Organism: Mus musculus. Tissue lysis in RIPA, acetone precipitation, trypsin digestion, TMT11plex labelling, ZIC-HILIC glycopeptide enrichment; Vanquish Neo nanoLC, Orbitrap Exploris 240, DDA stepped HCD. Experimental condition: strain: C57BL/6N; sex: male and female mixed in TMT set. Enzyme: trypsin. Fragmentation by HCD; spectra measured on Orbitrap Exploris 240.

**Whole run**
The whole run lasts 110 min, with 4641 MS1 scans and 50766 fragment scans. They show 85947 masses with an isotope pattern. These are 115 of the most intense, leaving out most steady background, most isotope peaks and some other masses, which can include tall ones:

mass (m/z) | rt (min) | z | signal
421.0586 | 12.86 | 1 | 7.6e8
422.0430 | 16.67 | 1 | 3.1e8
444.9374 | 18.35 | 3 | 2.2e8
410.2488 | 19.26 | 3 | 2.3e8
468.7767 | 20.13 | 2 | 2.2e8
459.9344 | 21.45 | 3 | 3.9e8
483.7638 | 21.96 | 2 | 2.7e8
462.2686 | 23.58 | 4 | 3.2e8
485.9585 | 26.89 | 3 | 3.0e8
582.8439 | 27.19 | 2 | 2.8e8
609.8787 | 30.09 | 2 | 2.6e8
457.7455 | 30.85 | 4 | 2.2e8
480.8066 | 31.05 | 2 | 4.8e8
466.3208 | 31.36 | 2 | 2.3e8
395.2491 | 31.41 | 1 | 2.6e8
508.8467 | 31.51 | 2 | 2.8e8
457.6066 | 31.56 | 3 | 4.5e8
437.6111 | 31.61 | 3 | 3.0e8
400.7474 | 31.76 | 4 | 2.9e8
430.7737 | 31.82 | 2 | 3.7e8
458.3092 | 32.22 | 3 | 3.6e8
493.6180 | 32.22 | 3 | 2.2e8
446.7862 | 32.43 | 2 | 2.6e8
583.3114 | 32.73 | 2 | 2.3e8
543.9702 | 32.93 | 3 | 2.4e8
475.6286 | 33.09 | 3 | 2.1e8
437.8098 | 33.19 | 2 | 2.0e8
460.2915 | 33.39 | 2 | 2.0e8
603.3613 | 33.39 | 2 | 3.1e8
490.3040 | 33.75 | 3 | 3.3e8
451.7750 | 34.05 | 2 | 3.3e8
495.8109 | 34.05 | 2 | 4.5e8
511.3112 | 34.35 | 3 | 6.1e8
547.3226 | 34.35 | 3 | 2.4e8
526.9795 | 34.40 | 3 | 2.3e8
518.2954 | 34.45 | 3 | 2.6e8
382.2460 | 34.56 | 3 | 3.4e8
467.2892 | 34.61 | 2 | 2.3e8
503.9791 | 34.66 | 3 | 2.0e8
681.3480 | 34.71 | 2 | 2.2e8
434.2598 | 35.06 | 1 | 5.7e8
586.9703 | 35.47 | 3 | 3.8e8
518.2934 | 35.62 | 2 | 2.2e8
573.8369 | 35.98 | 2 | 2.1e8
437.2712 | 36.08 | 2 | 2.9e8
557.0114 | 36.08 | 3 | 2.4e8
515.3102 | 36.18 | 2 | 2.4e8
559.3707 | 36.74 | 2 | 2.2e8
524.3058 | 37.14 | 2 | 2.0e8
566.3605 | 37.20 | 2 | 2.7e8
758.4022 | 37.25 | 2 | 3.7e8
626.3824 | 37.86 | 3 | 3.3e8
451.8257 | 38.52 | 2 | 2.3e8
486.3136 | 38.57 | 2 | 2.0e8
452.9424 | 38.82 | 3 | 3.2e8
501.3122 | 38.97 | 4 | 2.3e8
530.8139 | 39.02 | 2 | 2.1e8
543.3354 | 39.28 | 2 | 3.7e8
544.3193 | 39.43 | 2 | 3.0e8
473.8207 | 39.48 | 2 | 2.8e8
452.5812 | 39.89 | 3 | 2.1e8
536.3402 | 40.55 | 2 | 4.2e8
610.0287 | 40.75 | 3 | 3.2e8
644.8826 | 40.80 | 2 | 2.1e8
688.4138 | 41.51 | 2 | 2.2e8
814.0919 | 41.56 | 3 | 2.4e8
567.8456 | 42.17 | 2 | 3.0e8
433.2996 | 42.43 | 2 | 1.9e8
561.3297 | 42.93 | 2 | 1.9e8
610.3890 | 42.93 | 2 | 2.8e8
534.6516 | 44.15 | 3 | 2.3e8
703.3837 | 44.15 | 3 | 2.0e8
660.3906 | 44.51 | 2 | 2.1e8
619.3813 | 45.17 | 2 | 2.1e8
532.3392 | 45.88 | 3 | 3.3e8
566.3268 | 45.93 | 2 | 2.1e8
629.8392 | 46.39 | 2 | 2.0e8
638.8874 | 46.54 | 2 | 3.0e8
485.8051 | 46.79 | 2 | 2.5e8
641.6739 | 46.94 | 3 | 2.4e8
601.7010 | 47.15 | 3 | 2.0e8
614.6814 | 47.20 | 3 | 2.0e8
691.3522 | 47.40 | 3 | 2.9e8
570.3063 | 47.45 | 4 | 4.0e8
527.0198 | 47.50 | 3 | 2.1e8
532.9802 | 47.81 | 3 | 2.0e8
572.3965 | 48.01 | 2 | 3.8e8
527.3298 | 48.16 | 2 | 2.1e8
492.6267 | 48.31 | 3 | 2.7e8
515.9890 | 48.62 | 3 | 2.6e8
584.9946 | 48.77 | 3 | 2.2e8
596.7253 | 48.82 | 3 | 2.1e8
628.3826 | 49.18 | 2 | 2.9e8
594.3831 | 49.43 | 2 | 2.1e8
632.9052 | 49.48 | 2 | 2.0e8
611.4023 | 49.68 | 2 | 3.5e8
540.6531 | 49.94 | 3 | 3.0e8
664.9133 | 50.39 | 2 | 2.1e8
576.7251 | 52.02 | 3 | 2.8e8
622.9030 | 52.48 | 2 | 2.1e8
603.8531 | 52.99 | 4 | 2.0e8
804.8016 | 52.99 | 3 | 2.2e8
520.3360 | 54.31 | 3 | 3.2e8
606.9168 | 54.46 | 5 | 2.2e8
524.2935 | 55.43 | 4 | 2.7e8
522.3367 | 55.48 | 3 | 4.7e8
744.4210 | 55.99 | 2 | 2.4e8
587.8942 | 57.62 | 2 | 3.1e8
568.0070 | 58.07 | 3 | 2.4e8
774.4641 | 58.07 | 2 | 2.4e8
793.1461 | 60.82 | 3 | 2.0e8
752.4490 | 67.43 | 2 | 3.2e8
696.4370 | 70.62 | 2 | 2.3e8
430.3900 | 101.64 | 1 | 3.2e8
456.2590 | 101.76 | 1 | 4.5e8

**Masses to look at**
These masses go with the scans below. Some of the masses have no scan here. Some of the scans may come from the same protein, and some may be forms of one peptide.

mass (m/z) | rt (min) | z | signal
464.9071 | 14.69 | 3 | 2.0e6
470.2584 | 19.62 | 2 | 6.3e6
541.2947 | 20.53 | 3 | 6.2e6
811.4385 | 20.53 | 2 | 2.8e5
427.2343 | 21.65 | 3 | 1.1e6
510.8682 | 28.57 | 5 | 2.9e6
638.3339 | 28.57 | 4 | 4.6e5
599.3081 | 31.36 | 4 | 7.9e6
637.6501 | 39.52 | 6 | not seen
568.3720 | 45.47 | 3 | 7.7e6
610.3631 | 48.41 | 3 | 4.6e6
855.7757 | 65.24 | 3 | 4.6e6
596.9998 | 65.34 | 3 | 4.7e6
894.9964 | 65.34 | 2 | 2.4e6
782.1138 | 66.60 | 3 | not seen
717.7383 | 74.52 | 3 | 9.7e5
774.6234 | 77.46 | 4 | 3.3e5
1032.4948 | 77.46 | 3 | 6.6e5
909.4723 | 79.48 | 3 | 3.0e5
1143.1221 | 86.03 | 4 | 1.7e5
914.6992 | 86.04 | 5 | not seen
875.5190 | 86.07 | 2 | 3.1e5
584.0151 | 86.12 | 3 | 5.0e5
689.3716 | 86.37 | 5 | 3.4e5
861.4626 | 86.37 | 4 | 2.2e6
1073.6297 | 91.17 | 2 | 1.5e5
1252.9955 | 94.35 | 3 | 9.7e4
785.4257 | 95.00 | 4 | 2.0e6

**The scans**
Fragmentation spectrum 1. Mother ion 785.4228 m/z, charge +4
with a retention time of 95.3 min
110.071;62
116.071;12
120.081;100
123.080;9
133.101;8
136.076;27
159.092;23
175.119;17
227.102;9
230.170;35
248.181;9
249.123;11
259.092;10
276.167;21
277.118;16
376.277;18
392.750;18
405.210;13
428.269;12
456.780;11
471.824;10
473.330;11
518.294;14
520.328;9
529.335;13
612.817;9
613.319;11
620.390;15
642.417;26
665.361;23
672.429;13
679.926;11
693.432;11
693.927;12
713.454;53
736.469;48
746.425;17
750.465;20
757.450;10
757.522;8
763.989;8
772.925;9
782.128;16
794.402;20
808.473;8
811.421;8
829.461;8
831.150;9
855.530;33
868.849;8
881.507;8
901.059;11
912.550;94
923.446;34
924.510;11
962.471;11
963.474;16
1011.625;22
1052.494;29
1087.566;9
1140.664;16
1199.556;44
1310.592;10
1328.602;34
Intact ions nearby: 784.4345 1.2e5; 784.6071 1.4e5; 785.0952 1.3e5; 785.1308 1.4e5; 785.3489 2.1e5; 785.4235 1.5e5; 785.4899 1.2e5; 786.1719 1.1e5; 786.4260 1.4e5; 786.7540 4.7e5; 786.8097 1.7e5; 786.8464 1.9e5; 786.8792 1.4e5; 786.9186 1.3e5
Interpreted peaks: none
Interpretation: not identified

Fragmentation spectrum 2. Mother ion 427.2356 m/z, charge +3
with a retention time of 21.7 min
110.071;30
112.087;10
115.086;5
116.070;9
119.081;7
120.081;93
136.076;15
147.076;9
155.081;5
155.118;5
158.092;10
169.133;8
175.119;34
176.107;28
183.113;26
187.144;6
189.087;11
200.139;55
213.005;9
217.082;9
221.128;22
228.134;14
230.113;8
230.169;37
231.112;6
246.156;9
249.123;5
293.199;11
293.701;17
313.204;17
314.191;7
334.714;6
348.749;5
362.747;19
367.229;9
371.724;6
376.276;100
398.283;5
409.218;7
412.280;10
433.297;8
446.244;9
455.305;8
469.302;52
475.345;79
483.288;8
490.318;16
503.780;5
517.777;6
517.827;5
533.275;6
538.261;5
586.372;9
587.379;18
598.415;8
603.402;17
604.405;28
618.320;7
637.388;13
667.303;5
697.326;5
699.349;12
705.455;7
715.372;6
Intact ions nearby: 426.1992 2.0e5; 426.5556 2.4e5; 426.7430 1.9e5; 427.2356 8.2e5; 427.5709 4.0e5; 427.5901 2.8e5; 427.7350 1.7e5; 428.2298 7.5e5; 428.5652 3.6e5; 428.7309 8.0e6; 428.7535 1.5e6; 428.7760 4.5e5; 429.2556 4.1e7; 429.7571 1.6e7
Interpreted peaks: y1 +R (175.119); y2 +A (246.156); y4 +YE (538.261); y5 +E (667.303); b4++ (371.724); b6++ +YE (517.777); y1-NH3 (158.092); b2-NH3 (483.288); Imm-R-NH3 (112.087); Imm-Y (136.076); tag ion (230.169)
Interpretation: (+229.16)-NRLEYEAR [fairly confident]
Protein: Ethanolamine-phosphate cytidylyltransferase (Pcyt2, Q922E4)

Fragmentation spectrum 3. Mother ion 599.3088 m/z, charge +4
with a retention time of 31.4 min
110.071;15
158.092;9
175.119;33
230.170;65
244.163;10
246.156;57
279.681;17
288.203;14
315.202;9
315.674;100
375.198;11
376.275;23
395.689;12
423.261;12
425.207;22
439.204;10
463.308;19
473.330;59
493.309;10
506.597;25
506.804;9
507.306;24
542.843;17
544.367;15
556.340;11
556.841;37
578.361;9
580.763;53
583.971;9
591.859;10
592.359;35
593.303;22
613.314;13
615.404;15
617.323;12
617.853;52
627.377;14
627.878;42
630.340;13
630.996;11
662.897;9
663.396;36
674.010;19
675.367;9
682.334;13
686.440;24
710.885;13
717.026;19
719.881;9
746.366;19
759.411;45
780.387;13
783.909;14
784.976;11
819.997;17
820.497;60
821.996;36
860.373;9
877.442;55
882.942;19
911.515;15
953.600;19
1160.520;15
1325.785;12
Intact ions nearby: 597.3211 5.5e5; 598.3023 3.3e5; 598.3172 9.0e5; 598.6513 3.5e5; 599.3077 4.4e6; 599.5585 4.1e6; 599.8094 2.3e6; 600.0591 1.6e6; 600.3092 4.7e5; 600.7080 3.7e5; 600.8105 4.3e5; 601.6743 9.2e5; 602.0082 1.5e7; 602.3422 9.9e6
Interpreted peaks: y1 +R (175.119); y2 +A (246.156); y3 +E (375.198); y5 +IE (617.323); y6 +Y (780.387); y7 +P (877.442); y8++ +K(+229.16) (617.853); y9++ +D (675.367); y10++ +A (710.885); y11++ +P (759.411); y13++ +C(+57.02)S (882.942); b3 +(+229.16)-RED (630.340); b3++ (315.674); b4++ +C(+57.02) (395.689); b5++ +S (439.204); b8 +PAD (1160.520); b8++ (580.763); b9+++ +K(+229.16) (506.597); b11+++ +PY (593.303); b12+++ +I (630.996); b13+++ +E (674.010); b14+++ +E (717.026); y1-NH3 (158.092); b3-NH3 (613.314); b5-NH3 (860.373); tag ion (230.170)
Interpretation: (+229.16)-REDC(+57.02)SPADK(+229.16)PYIEEAR [confident]
Protein: Carboxymethylenebutenolidase homolog (Cmbl, Q8R1G2)
Likely interfering peptide: (+229.16)-EEK(+229.16)PAVAAAPK(+229.16), charge 3, m/z 600.04; its peaks: y1 (376.275); y2 (473.330); y3 (544.367); y4 (615.404); y5 (686.440); y8 (953.600); b9 (1325.785)

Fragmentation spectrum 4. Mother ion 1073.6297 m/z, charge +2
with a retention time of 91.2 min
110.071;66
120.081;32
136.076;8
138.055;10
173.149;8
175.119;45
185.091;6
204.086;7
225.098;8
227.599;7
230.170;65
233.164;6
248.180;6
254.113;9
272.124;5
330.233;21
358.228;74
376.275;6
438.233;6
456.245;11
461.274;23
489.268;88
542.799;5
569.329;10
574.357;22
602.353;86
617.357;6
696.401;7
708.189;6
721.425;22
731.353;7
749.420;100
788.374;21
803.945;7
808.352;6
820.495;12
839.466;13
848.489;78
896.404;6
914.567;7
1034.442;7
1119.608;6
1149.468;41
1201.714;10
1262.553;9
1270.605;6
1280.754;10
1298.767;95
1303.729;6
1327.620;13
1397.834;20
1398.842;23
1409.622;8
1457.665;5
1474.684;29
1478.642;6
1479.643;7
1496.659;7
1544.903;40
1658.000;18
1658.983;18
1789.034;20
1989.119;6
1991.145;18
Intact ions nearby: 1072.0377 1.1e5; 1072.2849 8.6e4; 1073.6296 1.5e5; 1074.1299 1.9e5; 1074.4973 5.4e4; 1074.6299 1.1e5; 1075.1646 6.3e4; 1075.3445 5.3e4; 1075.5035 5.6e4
Interpreted peaks: y1 +R (175.119); y5 (617.357); y8 +ALL (914.567); y11 +SSI (1201.714); y12 +P (1298.767); y13 +V (1397.834); y14 +F (1544.903); y15 +I (1658.000); y16 +M (1789.034); b1 +(+229.16)-Q (358.228); b2 +M (489.268); b3 +I (602.353); b4 +F (749.420); b5 +V (848.489); b8 +PSS (1119.608); b10 +IA (1303.729); y12-H2O (1280.754); y15-H2O++ (820.495); a1 (330.233); a2 (461.274); a3 (574.357); a4 (721.425); internal-PS (185.091); internal-PSS-H2O (254.113); internal-PSS (272.124); internal-PSSIA (456.245); internal-PSSIAL (569.329); Imm-F (120.081); tag ion (230.170); y13 isotope (1398.842)
Interpretation: (+229.16)-QMIFVPSSIALLTVLER [confident]
Protein: Estradiol 17-beta-dehydrogenase 11 (Hsd17b11, Q9EQ06)

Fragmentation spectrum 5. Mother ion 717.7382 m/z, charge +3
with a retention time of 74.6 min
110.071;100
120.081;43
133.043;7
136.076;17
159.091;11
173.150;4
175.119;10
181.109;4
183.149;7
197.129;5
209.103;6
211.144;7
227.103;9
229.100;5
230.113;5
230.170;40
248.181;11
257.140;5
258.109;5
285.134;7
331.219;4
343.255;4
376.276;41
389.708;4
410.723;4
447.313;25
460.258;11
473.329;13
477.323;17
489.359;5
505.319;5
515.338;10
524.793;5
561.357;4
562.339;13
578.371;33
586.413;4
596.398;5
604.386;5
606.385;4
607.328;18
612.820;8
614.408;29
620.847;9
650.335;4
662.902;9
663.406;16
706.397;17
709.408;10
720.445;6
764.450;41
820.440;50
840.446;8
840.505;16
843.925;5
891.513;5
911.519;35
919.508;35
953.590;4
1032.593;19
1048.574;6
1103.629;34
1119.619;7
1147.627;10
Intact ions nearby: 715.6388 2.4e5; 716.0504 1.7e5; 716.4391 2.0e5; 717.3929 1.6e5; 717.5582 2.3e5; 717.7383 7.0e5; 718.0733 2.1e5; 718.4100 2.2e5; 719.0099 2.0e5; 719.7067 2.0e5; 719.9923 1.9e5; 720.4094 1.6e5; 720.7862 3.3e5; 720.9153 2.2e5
Interpreted peaks: y1 +K(+229.16) (376.276); y2 +T (477.323); y3 +T (578.371); y4 +W (764.450); y5 +F (911.519); y6 +H (1048.574); y6++ (524.793); y7 +A (1119.619); b1 +(+229.16)-T (331.219); b3 +FE (607.328); b4 +V (706.397); b5 +N (820.440); b6 +V (919.508); b7 +L (1032.593); b8 +A (1103.629); b9++ +H (620.847); a6 (891.513); internal-AH-CO (181.109); internal-AH (209.103); internal-HF-CO (257.140); internal-HF (285.134); Imm-H (110.071); Imm-F (120.081); Imm-W (159.091); tag ion (230.170)
Interpretation: (+229.16)-TFEVNVLAHFWTTK(+229.16) [confident]
Protein: Estradiol 17-beta-dehydrogenase 11 (Hsd17b11, Q9EQ06)

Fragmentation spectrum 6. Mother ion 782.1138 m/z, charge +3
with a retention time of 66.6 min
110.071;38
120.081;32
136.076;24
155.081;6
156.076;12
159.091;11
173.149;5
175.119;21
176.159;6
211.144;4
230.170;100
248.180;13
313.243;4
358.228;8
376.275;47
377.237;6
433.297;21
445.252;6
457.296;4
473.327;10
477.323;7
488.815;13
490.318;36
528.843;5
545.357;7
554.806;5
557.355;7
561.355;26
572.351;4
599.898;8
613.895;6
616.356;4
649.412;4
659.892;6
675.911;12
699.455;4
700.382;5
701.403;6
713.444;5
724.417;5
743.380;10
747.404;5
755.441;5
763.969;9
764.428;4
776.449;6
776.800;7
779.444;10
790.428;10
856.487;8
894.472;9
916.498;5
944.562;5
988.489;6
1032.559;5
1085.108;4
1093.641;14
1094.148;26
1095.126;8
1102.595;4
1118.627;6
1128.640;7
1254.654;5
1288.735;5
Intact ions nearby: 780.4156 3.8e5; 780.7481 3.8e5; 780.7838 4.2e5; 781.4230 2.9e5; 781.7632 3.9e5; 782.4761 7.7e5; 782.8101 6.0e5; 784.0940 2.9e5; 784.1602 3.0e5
Interpreted peaks: y1 +K(+229.16) (376.275); y2 +G (433.297); y3 +Q (561.355); b7++ (659.892); b8-H2O++ (724.417); Imm-F (120.081); tag ion (230.170)
Interpretation: (+229.16)-LQDFK(+229.16)LDFGNFQGK(+229.16) [fairly confident]
Protein: Gamma-glutamylcyclotransferase (Ggct, Q9D7X8)

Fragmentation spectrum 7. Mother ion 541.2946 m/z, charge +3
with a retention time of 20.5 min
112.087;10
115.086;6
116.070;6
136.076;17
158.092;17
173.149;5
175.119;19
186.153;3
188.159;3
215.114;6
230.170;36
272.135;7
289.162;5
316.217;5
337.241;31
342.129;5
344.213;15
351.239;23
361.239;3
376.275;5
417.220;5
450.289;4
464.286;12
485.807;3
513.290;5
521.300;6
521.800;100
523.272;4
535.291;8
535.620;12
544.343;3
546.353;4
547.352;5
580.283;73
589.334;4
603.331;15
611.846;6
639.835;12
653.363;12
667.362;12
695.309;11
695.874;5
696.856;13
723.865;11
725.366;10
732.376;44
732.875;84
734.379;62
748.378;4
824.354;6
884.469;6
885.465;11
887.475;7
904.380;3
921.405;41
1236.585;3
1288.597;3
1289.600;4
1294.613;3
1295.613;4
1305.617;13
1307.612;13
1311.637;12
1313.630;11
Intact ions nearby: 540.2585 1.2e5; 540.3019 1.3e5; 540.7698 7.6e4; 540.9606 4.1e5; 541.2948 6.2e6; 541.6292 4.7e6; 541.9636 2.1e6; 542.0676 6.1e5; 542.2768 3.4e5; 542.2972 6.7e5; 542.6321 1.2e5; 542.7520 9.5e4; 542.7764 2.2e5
Interpreted peaks: y1 +R (175.119); y3 +GG (289.162); y4 +Q (417.220); y5 +Y (580.283); y6 +D (695.309); y7 +E (824.354); y8 +P (921.405); y9++ +K(+229.16) (639.835); b1 +(+229.16)-N (344.213); b2++ +K(+229.16) (351.239); b4++ +PE (464.286); b5++ +D (521.800); b6++ +Y (603.331); b7++ +Q (667.362); b8++ +G (695.874); y1-NH3 (158.092); y2-NH3 (215.114); y3-NH3 (272.135); y8-NH3 (904.380); b5-NH3++ (513.290); a1 (316.217); prec-H2O+++ (535.291); prec-NH3+++ (535.620); internal-PED (342.129); Imm-R-NH3 (112.087); Imm-Y (136.076); tag ion (230.170)
Interpretation: (+229.16)-NK(+229.16)PEDYQGGR [confident]
Protein: Protein disulfide-isomerase A6 (Pdia6, Q922R8)

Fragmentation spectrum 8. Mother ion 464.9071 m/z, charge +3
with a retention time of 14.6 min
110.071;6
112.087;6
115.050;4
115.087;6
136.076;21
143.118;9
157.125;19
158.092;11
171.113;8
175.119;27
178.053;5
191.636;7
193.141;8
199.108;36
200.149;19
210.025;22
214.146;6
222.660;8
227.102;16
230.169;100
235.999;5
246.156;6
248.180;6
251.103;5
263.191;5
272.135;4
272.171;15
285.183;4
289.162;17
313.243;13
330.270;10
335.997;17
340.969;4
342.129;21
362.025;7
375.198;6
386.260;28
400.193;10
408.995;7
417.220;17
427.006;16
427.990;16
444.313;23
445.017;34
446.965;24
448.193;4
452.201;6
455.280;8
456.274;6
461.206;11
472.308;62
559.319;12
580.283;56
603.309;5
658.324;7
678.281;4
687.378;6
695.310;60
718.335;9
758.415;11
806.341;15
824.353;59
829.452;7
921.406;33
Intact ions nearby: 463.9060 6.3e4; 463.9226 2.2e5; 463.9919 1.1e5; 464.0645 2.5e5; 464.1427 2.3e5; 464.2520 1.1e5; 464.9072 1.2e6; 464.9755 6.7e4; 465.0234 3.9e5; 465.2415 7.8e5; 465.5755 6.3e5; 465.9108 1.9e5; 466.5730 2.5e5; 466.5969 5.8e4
Compared with scan 7, this peptide measures about 229.16 Da lighter. Recurring here: scan 7's y1, y3, y4, y5, y6, y7 and y8.
Interpreted peaks: y1 +R (175.119); y3 +GG (289.162); y4 +Q (417.220); y5 +Y (580.283); y6 +D (695.310); y7 +E (824.353); y8 +P (921.406); y8++ (461.206); b2 +NK(+229.16) (472.308); b3++ +P (285.183); y1-NH3 (158.092); y3-NH3 (272.135); y4-NH3 (400.193); y6-NH3 (678.281); y7-H2O (806.341); y8-H2O++ (452.201); b2-NH3 (455.280); a2 (444.313); internal-GG (115.050); internal-PE-CO (199.108); internal-PE (227.102); internal-PED (342.129); Imm-R-NH3 (112.087); Imm-Y (136.076); tag ion (230.169)
Interpretation: NK(+229.16)PEDYQGGR [confident]
Protein: Protein disulfide-isomerase A6 (Pdia6, Q922R8)

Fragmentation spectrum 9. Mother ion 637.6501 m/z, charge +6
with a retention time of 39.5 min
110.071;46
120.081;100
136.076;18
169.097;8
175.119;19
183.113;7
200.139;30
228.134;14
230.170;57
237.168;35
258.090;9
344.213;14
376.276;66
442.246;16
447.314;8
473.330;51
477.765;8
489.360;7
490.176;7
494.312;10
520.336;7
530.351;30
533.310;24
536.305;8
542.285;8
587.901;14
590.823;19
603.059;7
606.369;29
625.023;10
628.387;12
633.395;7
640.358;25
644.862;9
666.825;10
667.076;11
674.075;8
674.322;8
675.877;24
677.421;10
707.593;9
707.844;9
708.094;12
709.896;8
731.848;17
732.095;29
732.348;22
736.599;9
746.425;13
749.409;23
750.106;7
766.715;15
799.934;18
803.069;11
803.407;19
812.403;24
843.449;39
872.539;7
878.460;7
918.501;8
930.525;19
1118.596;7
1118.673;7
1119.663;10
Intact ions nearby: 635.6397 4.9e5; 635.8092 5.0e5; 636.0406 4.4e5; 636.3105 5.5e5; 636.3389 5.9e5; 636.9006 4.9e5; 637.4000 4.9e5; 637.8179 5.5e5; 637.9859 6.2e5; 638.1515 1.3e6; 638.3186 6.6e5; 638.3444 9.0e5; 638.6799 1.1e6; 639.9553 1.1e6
Interpreted peaks: y1 +K(+229.16) (376.276); y2 +P (473.330); y2++ (237.168); y3 +G (530.351); y4 +F (677.421); b6 (746.425); b7++ +H (442.246); b8++ +A (477.765); b9++ +E (542.285); b17+++ (766.715); b18+++ +H (812.403); Imm-H (110.071); Imm-F (120.081); Imm-Y (136.076); tag ion (230.170)
Interpretation: (+229.16)-TLTSGGHAEHEGK(+229.16)PYC(+57.02)NHPC(+57.02)YSAMFGPK(+229.16) [fairly confident]
Protein: Cysteine-rich protein 1 (Crip1, P63254)

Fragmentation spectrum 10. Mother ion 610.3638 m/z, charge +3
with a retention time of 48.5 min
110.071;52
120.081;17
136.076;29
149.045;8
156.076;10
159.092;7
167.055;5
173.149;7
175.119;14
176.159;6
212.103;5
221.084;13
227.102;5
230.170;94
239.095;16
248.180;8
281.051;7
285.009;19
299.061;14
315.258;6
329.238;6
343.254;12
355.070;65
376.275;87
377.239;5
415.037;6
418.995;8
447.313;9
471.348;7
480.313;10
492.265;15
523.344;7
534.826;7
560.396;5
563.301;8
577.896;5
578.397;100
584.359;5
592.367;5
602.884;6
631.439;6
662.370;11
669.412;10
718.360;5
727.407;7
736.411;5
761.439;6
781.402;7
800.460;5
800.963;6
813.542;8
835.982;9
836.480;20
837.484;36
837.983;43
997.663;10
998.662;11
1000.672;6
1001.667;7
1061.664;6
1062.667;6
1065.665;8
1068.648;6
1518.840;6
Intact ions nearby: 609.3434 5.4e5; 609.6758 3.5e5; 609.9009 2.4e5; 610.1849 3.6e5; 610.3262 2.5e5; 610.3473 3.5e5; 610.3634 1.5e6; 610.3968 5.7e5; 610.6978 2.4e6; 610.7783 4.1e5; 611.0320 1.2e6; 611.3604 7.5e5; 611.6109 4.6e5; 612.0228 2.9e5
Interpreted peaks: y1 +K(+229.16) (376.275); y5 (1068.648); y5++ (534.826); y6++ +V (584.359); y8++ +AV (669.412); b1 +(+229.16)-F (377.239); b2 +D (492.265); b3 +A (563.301); b4 +V (662.370); b5 +V (761.439); b9++ (727.407); Imm-F (120.081); Imm-Y (136.076); tag ion (230.170)
Interpretation: (+229.16)-FDAVVGYK(+229.16)DK(+229.16) [confident]
Protein: Estradiol 17-beta-dehydrogenase 11 (Hsd17b11, Q9EQ06)

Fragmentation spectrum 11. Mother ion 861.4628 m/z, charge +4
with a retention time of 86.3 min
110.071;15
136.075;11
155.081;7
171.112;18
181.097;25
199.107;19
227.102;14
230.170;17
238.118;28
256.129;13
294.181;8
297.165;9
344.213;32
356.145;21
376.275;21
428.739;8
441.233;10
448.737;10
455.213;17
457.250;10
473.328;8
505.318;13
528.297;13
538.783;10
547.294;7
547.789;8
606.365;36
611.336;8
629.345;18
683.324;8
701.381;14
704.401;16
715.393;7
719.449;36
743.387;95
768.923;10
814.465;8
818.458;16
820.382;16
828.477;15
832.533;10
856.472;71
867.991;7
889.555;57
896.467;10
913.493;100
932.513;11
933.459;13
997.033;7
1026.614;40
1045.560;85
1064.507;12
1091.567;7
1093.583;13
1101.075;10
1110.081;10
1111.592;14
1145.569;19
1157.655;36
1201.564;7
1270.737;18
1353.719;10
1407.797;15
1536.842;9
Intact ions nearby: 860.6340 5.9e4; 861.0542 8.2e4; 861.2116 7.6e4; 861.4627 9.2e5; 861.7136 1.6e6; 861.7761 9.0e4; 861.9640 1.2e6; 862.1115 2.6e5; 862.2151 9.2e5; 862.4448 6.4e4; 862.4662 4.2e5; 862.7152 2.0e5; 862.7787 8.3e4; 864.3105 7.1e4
Interpreted peaks: y1 +K(+229.16) (376.275); y2 +E (505.318); y3 +T (606.365); y4 +L (719.449); y5 +I (832.533); y6 +G (889.555); y7 +H (1026.614); y8 +M (1157.655); y9 +L (1270.737); y10 +H (1407.797); y10++ (704.401); y11 +E (1536.842); y11++ (768.923); y12++ +V (818.458); y13++ +V (867.991); y14++ +E (932.513); y15++ +E (997.033); y16++ +P (1045.560); y17++ +E (1110.081); b1 +(+229.16)-N (344.213); b3 +PS (528.297); b4 +T (629.345); b5 +N (743.387); b6 +L (856.472); b7 +G (913.493); b9 +PT (1111.592); b11 +LE (1353.719); y17-H2O++ (1101.075); b4-H2O (611.336); b7-NH3 (896.467); b9-H2O (1093.583); a5 (715.393); a6 (828.477); internal-GP (155.081); internal-LG (171.112); internal-PT-H2O (181.097); internal-PT (199.107); internal-EP (227.102); internal-GPT-H2O (238.118); internal-GPT (256.129); internal-EPE (356.145); internal-PTLE (441.233); internal-PEEV (455.213); internal-PEEVVE (683.324); Imm-H (110.071); tag ion (230.170)
Interpretation: (+229.16)-NPSTNLGPTLEPEEVVEHLMHGILTEK(+229.16) [confident]
Protein: Estradiol 17-beta-dehydrogenase 11 (Hsd17b11, Q9EQ06)

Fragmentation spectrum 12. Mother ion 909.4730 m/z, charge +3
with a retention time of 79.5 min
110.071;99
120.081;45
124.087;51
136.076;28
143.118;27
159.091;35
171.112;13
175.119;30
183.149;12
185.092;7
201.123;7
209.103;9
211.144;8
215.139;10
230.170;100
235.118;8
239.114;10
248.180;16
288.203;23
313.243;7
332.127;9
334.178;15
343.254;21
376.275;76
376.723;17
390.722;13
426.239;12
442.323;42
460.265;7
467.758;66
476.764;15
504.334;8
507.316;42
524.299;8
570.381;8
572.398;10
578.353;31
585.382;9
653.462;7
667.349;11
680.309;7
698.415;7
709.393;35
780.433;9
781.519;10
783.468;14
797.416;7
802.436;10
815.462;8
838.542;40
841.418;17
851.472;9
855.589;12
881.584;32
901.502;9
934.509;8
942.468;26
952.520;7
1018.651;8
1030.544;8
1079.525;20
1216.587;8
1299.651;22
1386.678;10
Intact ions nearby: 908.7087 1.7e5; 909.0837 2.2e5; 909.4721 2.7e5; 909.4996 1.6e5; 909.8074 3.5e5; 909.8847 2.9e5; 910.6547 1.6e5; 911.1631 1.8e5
Interpreted peaks: y1 +R (175.119); y3 +VW (460.265); y6 +WGV (802.436); y7 +V (901.502); y8 +E (1030.544); y11 +PGD (1299.651); y12 +S (1386.678); b4 (667.349); b4++ (334.178); b5 +I (780.433); b5++ (390.722); b6 +A (851.472); b6++ (426.239); b7 +T (952.520); b7++ (476.764); b7-H2O (934.509); b7-H2O++ (467.758); b8-H2O++ (524.299); Imm-H (110.071); Imm-F (120.081); Imm-W (159.091); tag ion (230.170)
Interpretation: (+229.16)-WHGGIATIFQSPGDEVWGVVWR [confident]
Protein: Gamma-glutamylcyclotransferase (Ggct, Q9D7X8)

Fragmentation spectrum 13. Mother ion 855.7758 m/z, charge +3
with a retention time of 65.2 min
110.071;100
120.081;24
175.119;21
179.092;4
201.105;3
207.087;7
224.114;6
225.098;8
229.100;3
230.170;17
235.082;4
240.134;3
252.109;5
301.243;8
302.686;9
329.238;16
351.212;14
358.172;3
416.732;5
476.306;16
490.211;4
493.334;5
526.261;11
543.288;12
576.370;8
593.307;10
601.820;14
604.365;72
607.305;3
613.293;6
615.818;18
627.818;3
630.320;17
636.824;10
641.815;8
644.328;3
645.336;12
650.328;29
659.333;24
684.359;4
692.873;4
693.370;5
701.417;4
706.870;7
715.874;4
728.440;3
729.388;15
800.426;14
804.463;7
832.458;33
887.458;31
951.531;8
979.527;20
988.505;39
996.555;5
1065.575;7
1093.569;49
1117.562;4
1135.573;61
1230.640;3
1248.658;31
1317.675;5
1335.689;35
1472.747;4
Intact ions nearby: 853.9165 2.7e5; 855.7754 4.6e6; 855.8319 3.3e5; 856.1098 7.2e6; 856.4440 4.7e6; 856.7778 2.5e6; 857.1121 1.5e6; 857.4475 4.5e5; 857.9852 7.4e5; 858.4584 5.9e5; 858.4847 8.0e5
Interpreted peaks: y1 +R (175.119); y5 (543.288); y6 +S (630.320); y7 +V (729.388); y8 +A (800.426); y9 +S (887.458); y10 +T (988.505); y11 +F (1135.573); y12 +I (1248.658); y13 +S (1335.689); y14 +H (1472.747); b1 +(+229.16)-V (329.238); b2 +F (476.306); b3 +Q (604.365); b4 +P (701.417); b5 +M (832.458); b6 +F (979.527); b7 +N (1093.569); b8++ +H (615.818); b9++ +S (659.333); b10++ +I (715.874); y3-NH3 (358.172); y5-NH3 (526.261); y6-NH3 (613.293); y11-H2O (1117.562); b8-NH3++ (607.305); b9-H2O++ (650.328); b10-H2O++ (706.870); a1 (301.243); a3 (576.370); a5 (804.463); a6 (951.531); a7 (1065.575); internal-PM-CO (201.105); internal-HS-H2O (207.087); internal-NH-CO (224.114); internal-HS (225.098); internal-PM (229.100); internal-PAA (240.134); internal-NH (252.109); internal-PMFN (490.211); Imm-H (110.071); Imm-F (120.081); tag ion (230.170)
Interpretation: (+229.16)-VFQPMFNHSIFTSAVSPAAER [confident]
Protein: Isoform 2 of Electrogenic sodium bicarbonate cotransporter 1 (Slc4a4, O88343-2) (or a close relative)

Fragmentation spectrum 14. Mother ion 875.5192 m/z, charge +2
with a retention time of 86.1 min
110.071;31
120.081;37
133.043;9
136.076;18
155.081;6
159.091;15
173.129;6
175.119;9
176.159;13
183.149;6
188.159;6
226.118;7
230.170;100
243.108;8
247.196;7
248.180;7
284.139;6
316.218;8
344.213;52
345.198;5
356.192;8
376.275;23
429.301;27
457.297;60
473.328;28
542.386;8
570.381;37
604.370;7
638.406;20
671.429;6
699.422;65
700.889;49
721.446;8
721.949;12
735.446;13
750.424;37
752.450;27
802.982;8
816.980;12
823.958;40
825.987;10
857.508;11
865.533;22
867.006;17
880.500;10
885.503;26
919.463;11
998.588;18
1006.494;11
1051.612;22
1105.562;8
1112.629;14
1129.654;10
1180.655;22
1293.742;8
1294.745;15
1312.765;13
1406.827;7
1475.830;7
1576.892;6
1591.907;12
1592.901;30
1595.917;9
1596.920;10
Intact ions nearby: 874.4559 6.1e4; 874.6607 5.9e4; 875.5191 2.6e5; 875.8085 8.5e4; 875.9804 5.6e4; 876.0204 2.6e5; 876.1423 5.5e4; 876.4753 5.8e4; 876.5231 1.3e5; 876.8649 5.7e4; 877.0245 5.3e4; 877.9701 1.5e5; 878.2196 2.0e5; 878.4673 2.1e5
Interpreted peaks: y3 +K(+229.16)YV (638.406); y4 +N (752.450); y5 +L (865.533); y6 +W (1051.612); y7 +E (1180.655); y8 +I (1293.742); y9 +L (1406.827); b1 +(+229.16)-N (344.213); b2 +L (457.297); b3 +I (570.381); b4 +E (699.422); b5 +W (885.503); b6 +L (998.588); b7 +N (1112.629); b8++ +K(+229.16) (735.446); b9++ +Y (816.980); a1 (316.218); a2 (429.301); a3 (542.386); a4 (671.429); a5 (857.508); prec-NH3++ (867.006); Imm-Y (136.076); Imm-W (159.091); tag ion (230.170)
Interpretation: (+229.16)-NLIEWLNK(+229.16)YV [confident]
Protein: Carboxymethylenebutenolidase homolog (Cmbl, Q8R1G2)

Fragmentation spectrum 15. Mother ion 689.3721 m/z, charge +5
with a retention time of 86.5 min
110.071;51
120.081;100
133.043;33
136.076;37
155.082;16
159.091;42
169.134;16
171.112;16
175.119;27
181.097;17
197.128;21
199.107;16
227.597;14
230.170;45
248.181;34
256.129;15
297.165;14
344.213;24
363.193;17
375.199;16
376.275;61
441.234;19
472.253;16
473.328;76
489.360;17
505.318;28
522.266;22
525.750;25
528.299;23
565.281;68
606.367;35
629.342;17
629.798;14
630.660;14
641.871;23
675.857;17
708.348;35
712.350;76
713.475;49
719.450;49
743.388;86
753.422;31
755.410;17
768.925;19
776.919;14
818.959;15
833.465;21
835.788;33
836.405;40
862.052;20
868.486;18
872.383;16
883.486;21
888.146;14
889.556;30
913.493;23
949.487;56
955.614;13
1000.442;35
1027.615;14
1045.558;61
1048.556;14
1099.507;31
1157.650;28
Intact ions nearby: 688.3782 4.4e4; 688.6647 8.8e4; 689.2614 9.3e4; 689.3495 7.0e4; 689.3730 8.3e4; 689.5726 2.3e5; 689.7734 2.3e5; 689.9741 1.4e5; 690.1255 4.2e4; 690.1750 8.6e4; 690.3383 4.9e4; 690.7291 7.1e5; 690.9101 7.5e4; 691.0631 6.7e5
Same neutral mass as scan 11, in a different charge state and at about the same time. Recurring here: that scan's y1, y2, y3, y4, y6, y8, y11++ and y16++.
Interpreted peaks: y1 +K(+229.16) (376.275); y2 +E (505.318); y3 +T (606.367); y4 +L (719.450); y6 +GI (889.556); y8 +MH (1157.650); y11++ +EHL (768.925); y16++ (1045.558); b1 +(+229.16)-N (344.213); b3 +PS (528.299); b4 +T (629.342); b5 +N (743.388); b7 +LG (913.493); internal-GPT (256.129); internal-PTLE (441.234); Imm-H (110.071); tag ion (230.170)
Interpretation: (+229.16)-NPSTNLGPTLEPEEVVEHLMHGILTEK(+229.16) [confident]
Protein: Estradiol 17-beta-dehydrogenase 11 (Hsd17b11, Q9EQ06)

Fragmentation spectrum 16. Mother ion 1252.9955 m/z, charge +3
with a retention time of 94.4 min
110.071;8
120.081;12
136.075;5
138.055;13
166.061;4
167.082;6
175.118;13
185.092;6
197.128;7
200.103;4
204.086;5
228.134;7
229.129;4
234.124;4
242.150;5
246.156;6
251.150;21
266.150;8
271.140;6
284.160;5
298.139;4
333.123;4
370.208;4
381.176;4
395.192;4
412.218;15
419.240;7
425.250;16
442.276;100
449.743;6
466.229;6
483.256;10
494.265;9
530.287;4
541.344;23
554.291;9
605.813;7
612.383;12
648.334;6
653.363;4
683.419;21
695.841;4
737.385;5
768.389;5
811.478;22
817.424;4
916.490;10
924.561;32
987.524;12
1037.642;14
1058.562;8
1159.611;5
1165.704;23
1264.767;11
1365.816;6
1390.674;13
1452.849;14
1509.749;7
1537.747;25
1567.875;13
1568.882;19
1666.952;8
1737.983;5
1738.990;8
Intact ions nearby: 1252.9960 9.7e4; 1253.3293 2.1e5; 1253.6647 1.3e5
Interpreted peaks: none
Interpretation: no confident match

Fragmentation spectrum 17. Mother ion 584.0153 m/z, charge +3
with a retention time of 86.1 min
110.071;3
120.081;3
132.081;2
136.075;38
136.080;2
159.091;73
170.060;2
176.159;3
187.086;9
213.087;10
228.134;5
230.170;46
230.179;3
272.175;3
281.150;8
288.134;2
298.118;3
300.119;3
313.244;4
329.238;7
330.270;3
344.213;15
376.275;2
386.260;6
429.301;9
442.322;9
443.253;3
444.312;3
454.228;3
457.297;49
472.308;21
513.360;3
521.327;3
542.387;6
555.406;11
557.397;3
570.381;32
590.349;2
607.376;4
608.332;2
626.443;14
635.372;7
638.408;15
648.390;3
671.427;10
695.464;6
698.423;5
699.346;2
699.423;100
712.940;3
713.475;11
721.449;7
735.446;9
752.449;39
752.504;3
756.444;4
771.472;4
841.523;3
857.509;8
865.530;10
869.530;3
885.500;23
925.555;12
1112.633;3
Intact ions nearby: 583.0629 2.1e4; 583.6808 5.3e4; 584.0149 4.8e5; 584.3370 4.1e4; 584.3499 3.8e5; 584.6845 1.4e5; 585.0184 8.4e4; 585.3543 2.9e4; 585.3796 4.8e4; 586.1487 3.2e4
Same neutral mass as scan 14, at another charge and at about the same time. Shared peaks include that scan's b3, b4, b5, b7, b8++, y3, y4 and y5.
Interpreted peaks: y2 +YV (281.150); y3 +K(+229.16) (638.408); y4 +N (752.449); y5 +L (865.530); b1 +(+229.16)-N (344.213); b2 +L (457.297); b3 +I (570.381); b4 +E (699.423); b5 +W (885.500); b7 +LN (1112.633); b8++ +K(+229.16) (735.446); a2 (429.301); a3 (542.387); a4 (671.427); a5 (857.509); internal-LN (228.134); internal-NK(+229.16)-CO (444.312); internal-NK(+229.16) (472.308); internal-K(+229.16)Y (521.327); internal-NK(+229.16)Y (635.372); internal-WLNK(+229.16) (771.472); Imm-Y (136.075); Imm-W (159.091); tag ion (230.170)
Interpretation: (+229.16)-NLIEWLNK(+229.16)YV [confident]
Protein: Carboxymethylenebutenolidase homolog (Cmbl, Q8R1G2)

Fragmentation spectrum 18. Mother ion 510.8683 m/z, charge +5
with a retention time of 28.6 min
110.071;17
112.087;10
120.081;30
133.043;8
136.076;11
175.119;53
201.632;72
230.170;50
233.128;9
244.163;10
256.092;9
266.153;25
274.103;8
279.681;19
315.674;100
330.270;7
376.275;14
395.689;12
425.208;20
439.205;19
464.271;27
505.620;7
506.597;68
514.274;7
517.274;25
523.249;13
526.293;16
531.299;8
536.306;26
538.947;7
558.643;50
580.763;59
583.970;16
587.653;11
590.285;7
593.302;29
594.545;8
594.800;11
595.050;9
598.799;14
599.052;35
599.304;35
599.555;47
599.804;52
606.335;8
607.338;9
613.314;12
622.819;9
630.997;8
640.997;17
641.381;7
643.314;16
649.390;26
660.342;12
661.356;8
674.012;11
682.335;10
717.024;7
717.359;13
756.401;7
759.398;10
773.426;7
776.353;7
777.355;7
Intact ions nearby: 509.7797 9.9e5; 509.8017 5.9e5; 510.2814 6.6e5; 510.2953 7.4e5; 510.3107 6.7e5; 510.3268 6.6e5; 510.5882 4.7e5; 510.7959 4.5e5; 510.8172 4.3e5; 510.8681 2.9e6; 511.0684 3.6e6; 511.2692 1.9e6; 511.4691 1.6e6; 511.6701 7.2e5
Against scan 3, the neutral mass is about 156.10 Da heavier. Shared peaks include scan 3's b5++, b8++, b9+++, b11+++, b12+++, b13+++, b14+++ and y1. Shifted by that mass: that scan's y3 to 531.299 (y4 here), y5 to 773.426 (y6 here).
Interpreted peaks: y1 +R (175.119); y3++ +AR (201.632); y4 +E (531.299); y4++ (266.153); y5 +E (660.342); y6 +I (773.426); y8++ +PY (517.274); y9+++ +K(+229.16) (464.271); y11+++ +AD (526.293); y12+++ +P (558.643); y13+++ +S (587.653); y14+++ +C(+57.02) (640.997); b3++ +(+229.16)-RED (315.674); b4++ +C(+57.02) (395.689); b5++ +S (439.205); b7++ +PA (523.249); b8++ +D (580.763); b9++ +K(+229.16) (759.398); b9+++ (506.597); b10+++ +P (538.947); b11+++ +Y (593.302); b12+++ +I (630.997); b13+++ +E (674.012); b14+++ +E (717.024); y4-NH3 (514.274); y5-NH3 (643.314); y6-NH3 (756.401); b3-NH3 (613.314); internal-PADK(+229.16) (641.381); Imm-R-NH3 (112.087); Imm-C(cam) (133.043); Imm-Y (136.076); tag ion (230.170); b14+++ isotope (717.359)
Interpretation: (+229.16)-REDC(+57.02)SPADK(+229.16)PYIEEARR [confident]
Protein: Carboxymethylenebutenolidase homolog (Cmbl, Q8R1G2)

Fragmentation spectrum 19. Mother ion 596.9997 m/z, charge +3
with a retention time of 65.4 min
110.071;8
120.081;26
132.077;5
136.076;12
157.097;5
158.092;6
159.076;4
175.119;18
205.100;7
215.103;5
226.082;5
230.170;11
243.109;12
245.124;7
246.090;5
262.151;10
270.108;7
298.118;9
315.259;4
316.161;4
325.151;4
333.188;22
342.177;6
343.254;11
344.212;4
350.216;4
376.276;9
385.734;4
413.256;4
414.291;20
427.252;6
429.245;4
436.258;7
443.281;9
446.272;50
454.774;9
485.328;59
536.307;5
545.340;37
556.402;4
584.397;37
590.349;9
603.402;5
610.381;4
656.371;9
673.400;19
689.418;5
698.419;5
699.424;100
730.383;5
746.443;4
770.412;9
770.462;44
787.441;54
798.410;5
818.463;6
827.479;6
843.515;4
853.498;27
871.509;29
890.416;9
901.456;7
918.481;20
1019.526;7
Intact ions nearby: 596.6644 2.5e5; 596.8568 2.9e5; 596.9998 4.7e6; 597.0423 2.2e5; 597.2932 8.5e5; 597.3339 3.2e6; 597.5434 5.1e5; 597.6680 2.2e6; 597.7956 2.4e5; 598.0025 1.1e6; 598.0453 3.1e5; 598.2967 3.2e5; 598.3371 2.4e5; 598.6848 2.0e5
Interpreted peaks: y1 +R (175.119); y2 +S (262.151); y3 +A (333.188); y4 +L (446.272); y5 +V (545.340); y6 +Q (673.400); y7 +N (787.441); y8 +M (918.481); y9 +T (1019.526); b1 +(+229.16)-L (343.254); b2 +A (414.291); b3 +A (485.328); b4 +V (584.397); b5 +D (699.424); b6 +A (770.462); b7 +T (871.509); y1-NH3 (158.092); y2-NH3 (245.124); y3-NH3 (316.161); y4-NH3 (429.245); y6-NH3 (656.371); y7-NH3 (770.412); y8-NH3 (901.456); b7-H2O (853.498); a1 (315.259); a4 (556.402); a7 (843.515); internal-AS (159.076); internal-VD (215.103); internal-NQ (243.109); internal-MN (246.090); internal-NQV (342.177); tag ion (230.170)
Interpretation: (+229.16)-LAAVDATMNQVLASR [confident]
Protein: a variant or close relative of Protein disulfide-isomerase A6 (Pdia6, Q922R8)

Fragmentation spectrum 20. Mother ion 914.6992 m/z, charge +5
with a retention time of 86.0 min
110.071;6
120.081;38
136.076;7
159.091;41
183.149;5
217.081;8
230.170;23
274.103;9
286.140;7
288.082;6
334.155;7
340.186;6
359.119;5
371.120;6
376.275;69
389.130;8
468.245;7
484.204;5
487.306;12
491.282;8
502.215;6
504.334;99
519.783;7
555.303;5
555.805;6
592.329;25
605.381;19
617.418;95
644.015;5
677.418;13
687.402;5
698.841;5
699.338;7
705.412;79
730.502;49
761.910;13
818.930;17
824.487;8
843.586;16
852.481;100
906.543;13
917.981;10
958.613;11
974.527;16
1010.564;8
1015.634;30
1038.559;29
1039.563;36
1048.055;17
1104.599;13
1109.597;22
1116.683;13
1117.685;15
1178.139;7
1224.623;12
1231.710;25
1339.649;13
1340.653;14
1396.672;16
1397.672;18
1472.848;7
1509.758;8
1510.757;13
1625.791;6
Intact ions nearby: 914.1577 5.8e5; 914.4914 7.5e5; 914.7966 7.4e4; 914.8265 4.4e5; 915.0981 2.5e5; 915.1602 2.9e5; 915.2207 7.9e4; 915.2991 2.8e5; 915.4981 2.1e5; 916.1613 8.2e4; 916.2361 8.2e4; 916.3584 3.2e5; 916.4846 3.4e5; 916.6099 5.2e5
Interpreted peaks: y1 +K(+229.16) (376.275); y2 +Q (504.334); y3 +T (605.381); y6 +STL (906.543); y11 (1472.848); b9++ (761.910); b10++ +N (818.930); b12++ +PT (917.981); b13++ +L (974.527); b14++ +F (1048.055); b15++ +I (1104.599); b16++ +F (1178.139); y2-NH3 (487.306); internal-PLE (340.186); internal-END (359.119); internal-PLEQ (468.245); Imm-F (120.081); Imm-Y (136.076); tag ion (230.170)
Interpretation: (+229.16)-DSEDVYNLK(+229.16)NPTLFIFAENDTVIPLEQVSTLTQK(+229.16) [fairly confident]
Protein: Carboxymethylenebutenolidase homolog (Cmbl, Q8R1G2)

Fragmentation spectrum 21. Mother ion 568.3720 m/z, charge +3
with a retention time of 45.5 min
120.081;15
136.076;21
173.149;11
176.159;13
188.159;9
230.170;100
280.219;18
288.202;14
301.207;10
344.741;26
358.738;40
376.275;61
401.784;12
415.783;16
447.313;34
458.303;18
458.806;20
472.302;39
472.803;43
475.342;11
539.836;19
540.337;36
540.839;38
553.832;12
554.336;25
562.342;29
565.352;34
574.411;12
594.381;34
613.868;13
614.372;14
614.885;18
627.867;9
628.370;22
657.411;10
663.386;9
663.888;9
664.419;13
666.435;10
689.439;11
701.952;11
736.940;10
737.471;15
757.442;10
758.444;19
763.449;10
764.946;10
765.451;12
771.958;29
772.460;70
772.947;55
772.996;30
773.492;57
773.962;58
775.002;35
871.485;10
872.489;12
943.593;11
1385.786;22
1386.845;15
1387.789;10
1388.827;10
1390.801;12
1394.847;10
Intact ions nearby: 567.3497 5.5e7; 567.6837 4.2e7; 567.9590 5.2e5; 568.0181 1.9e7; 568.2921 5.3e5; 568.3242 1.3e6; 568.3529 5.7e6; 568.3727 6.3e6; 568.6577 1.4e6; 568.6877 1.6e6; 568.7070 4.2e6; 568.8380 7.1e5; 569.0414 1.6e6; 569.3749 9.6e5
Interpreted peaks: y1 +K(+229.16) (376.275); y2 +V (475.342); y3 +V (574.411); y4 +D (689.439); y8++ (666.435); y9++ +A (701.952); b1 +(+229.16)-A (301.207); b5 (657.411); b7++ +K(+229.16)D (565.352); b8++ +V (614.885); b9++ +V (664.419); tag ion (230.170)
Interpretation: (+229.16)-AATALK(+229.16)DVVK(+229.16) [fairly confident]
Protein: Protein disulfide-isomerase A6 (Pdia6, Q922R8)

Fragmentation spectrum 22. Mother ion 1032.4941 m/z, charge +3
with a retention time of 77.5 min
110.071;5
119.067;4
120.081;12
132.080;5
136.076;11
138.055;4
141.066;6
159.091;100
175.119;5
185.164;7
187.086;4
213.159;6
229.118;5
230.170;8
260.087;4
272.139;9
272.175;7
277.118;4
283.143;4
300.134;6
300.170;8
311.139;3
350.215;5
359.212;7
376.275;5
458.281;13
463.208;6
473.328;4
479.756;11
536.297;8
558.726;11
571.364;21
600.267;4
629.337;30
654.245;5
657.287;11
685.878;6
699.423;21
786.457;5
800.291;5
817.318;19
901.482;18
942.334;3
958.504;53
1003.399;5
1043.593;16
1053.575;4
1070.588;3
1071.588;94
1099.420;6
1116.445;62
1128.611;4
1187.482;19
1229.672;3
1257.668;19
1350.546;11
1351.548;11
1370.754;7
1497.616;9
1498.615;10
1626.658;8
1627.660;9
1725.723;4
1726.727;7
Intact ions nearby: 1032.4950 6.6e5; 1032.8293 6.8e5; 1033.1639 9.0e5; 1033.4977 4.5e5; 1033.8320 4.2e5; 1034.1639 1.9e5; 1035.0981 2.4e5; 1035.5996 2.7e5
Interpreted peaks: y1 +R (175.119); y3 +C(+57.02)Q (463.208); y4 +H (600.267); y5 +G (657.287); y6 +C(+57.02) (817.318); y7 +W (1003.399); y8 +P(+15.99) (1116.445); y8++ (558.726); y9 +A (1187.482); y10 +Y (1350.546); y11 +F (1497.616); y12 +E (1626.658); y13 +V (1725.723); b1 +(+229.16)-E (359.212); b2 +V (458.281); b3 +I (571.364); b4 +Q (699.423); b5 +S (786.457); b6 +D (901.482); b7 +G (958.504); b8 +L (1071.588); b9 +W (1257.668); b10 +L (1370.754); y6-NH3 (800.291); y8-NH3 (1099.420); b8-H2O (1053.575); a8 (1043.593); a9 (1229.672); internal-VI-CO (185.164); internal-VI (213.159); internal-VE (229.118); internal-SDG (260.087); internal-P(+15.99)W-CO (272.139); internal-LW-CO (272.175); internal-EF (277.118); internal-FY-CO (283.143); internal-P(+15.99)W (300.134); internal-LW (300.170); internal-FY (311.139); internal-P(+15.99)WC(+57.02)GH (654.245); Imm-H (110.071); Imm-F (120.081); Imm-Y (136.076); Imm-W (159.091); tag ion (230.170); y10 isotope (1351.548); y11 isotope (1498.615); y12 isotope (1627.660); y13 isotope (1726.727)
Interpretation: (+229.16)-EVIQSDGLWLVEFYAP(+15.99)WC(+57.02)GHC(+57.02)QR [fairly confident]
Protein: Protein disulfide-isomerase A6 (Pdia6, Q922R8)

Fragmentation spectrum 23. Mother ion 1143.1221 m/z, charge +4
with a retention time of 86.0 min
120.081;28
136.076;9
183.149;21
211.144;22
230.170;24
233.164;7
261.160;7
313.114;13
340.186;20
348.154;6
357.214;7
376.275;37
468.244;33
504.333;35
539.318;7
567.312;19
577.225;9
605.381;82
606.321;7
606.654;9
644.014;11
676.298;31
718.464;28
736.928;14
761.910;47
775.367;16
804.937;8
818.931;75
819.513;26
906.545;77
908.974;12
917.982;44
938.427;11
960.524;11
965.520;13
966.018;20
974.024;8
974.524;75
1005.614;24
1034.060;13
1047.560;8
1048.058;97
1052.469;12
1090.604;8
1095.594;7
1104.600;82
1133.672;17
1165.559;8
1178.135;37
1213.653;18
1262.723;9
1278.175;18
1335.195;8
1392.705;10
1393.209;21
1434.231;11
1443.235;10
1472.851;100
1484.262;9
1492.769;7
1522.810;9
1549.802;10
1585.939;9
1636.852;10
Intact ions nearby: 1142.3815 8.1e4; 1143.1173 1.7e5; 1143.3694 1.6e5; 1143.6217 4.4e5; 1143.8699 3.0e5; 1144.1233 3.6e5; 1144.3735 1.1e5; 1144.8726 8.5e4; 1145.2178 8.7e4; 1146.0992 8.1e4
Same neutral mass as scan 20, in a different charge state and at about the same time. Recurring here: scan 20's b14++, b15++, b16++, y1, y2, y3, y6 and y11.
Interpreted peaks: y1 +K(+229.16) (376.275); y2 +Q (504.333); y3 +T (605.381); y4 +L (718.464); y5 +T (819.513); y6 +S (906.545); y7 +V (1005.614); y8 +Q (1133.672); y9 +E (1262.723); y11 +PL (1472.851); y11++ (736.928); y12 +I (1585.939); b4 (676.298); b5 +V (775.367); b6 +Y (938.427); b7 +N (1052.469); b8 +L (1165.559); b9 +K(+229.16) (1522.810); b9++ (761.910); b10 +N (1636.852); b10++ (818.931); b12++ +PT (917.982); b13++ +L (974.524); b14++ +F (1048.058); b15++ +I (1104.600); b16++ +F (1178.135); b17++ +A (1213.653); b18++ +E (1278.175); b19++ +N (1335.195); b20++ +D (1392.705); b21++ +T (1443.235); b22++ +V (1492.769); b12-H2O++ (908.974); b13-H2O++ (965.520); b13-NH3++ (966.018); b15-H2O++ (1095.594); b21-H2O++ (1434.231); b22-NH3++ (1484.262); internal-IP-CO (183.149); internal-IP (211.144); internal-LF-CO (233.164); internal-LF (261.160); internal-PLE (340.186); internal-FAE (348.154); internal-PLEQ (468.244); internal-PLEQV (567.312); Imm-F (120.081); Imm-Y (136.076); tag ion (230.170); b20++ isotope (1393.209)
Interpretation: (+229.16)-DSEDVYNLK(+229.16)NPTLFIFAENDTVIPLEQVSTLTQK(+229.16) [confident]
Protein: Carboxymethylenebutenolidase homolog (Cmbl, Q8R1G2)

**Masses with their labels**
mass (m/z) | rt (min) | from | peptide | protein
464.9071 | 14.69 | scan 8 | NK(+229.16)PEDYQGGR | Pdia6
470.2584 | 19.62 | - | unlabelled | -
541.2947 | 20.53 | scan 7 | (+229.16)-NK(+229.16)PEDYQGGR | Pdia6
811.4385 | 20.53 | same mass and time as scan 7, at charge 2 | (+229.16)-NK(+229.16)PEDYQGGR | Pdia6
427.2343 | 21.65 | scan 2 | (+229.16)-NRLEYEAR | Pcyt2
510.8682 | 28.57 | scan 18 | (+229.16)-REDC(+57.02)SPADK(+229.16)PYIEEARR | Cmbl
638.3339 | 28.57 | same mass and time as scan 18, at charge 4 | (+229.16)-REDC(+57.02)SPADK(+229.16)PYIEEARR | Cmbl
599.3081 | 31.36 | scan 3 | (+229.16)-REDC(+57.02)SPADK(+229.16)PYIEEAR | Cmbl
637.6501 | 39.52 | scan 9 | (+229.16)-TLTSGGHAEHEGK(+229.16)PYC(+57.02)NHPC(+57.02)YSAMFGPK(+229.16) | Crip1
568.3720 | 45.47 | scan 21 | (+229.16)-AATALK(+229.16)DVVK(+229.16) | Pdia6
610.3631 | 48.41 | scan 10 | (+229.16)-FDAVVGYK(+229.16)DK(+229.16) | Hsd17b11
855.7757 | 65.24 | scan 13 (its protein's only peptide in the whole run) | (+229.16)-VFQPMFNHSIFTSAVSPAAER | Slc4a4 (or a close relative) (rests on one peptide)
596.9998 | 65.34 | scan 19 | (+229.16)-LAAVDATMNQVLASR | a variant or close relative of Pdia6
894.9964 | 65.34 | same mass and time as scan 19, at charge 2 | (+229.16)-LAAVDATMNQVLASR | a variant or close relative of Pdia6
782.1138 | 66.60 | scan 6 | (+229.16)-LQDFK(+229.16)LDFGNFQGK(+229.16) | Ggct
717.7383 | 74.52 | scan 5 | (+229.16)-TFEVNVLAHFWTTK(+229.16) | Hsd17b11
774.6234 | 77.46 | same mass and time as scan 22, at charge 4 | (+229.16)-EVIQSDGLWLVEFYAP(+15.99)WC(+57.02)GHC(+57.02)QR | Pdia6
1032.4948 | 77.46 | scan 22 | (+229.16)-EVIQSDGLWLVEFYAP(+15.99)WC(+57.02)GHC(+57.02)QR | Pdia6
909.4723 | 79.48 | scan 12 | (+229.16)-WHGGIATIFQSPGDEVWGVVWR | Ggct
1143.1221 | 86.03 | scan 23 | (+229.16)-DSEDVYNLK(+229.16)NPTLFIFAENDTVIPLEQVSTLTQK(+229.16) | Cmbl
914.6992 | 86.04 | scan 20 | (+229.16)-DSEDVYNLK(+229.16)NPTLFIFAENDTVIPLEQVSTLTQK(+229.16) | Cmbl
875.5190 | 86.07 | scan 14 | (+229.16)-NLIEWLNK(+229.16)YV | Cmbl
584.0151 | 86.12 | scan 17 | (+229.16)-NLIEWLNK(+229.16)YV | Cmbl
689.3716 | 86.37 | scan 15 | (+229.16)-NPSTNLGPTLEPEEVVEHLMHGILTEK(+229.16) | Hsd17b11
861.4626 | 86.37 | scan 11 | (+229.16)-NPSTNLGPTLEPEEVVEHLMHGILTEK(+229.16) | Hsd17b11
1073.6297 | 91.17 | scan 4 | (+229.16)-QMIFVPSSIALLTVLER | Hsd17b11
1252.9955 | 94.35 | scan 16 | unlabelled | -
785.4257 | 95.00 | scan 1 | unlabelled | -

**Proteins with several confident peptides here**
- Scans 3, 14, 17, 18, 20 and 23: 4 peptides of Carboxymethylenebutenolidase homolog (Cmbl, Q8R1G2). These scans cover residues 160-193 and 219-245 of its 245 residues.
- Scans 4, 5, 10, 11 and 15: 4 peptides of Estradiol 17-beta-dehydrogenase 11 (Hsd17b11, Q9EQ06). These scans cover residues 140-153, 228-271 and 289-298 of its 298 residues.
- Scans 6 and 12: 2 peptides of Gamma-glutamylcyclotransferase (Ggct, Q9D7X8). These scans cover residues 46-59 and 64-85 of its 188 residues.
- Scans 7, 8, 19, 21 and 22: 4 peptides of Protein disulfide-isomerase A6 (Pdia6, Q922R8) or of its close relatives.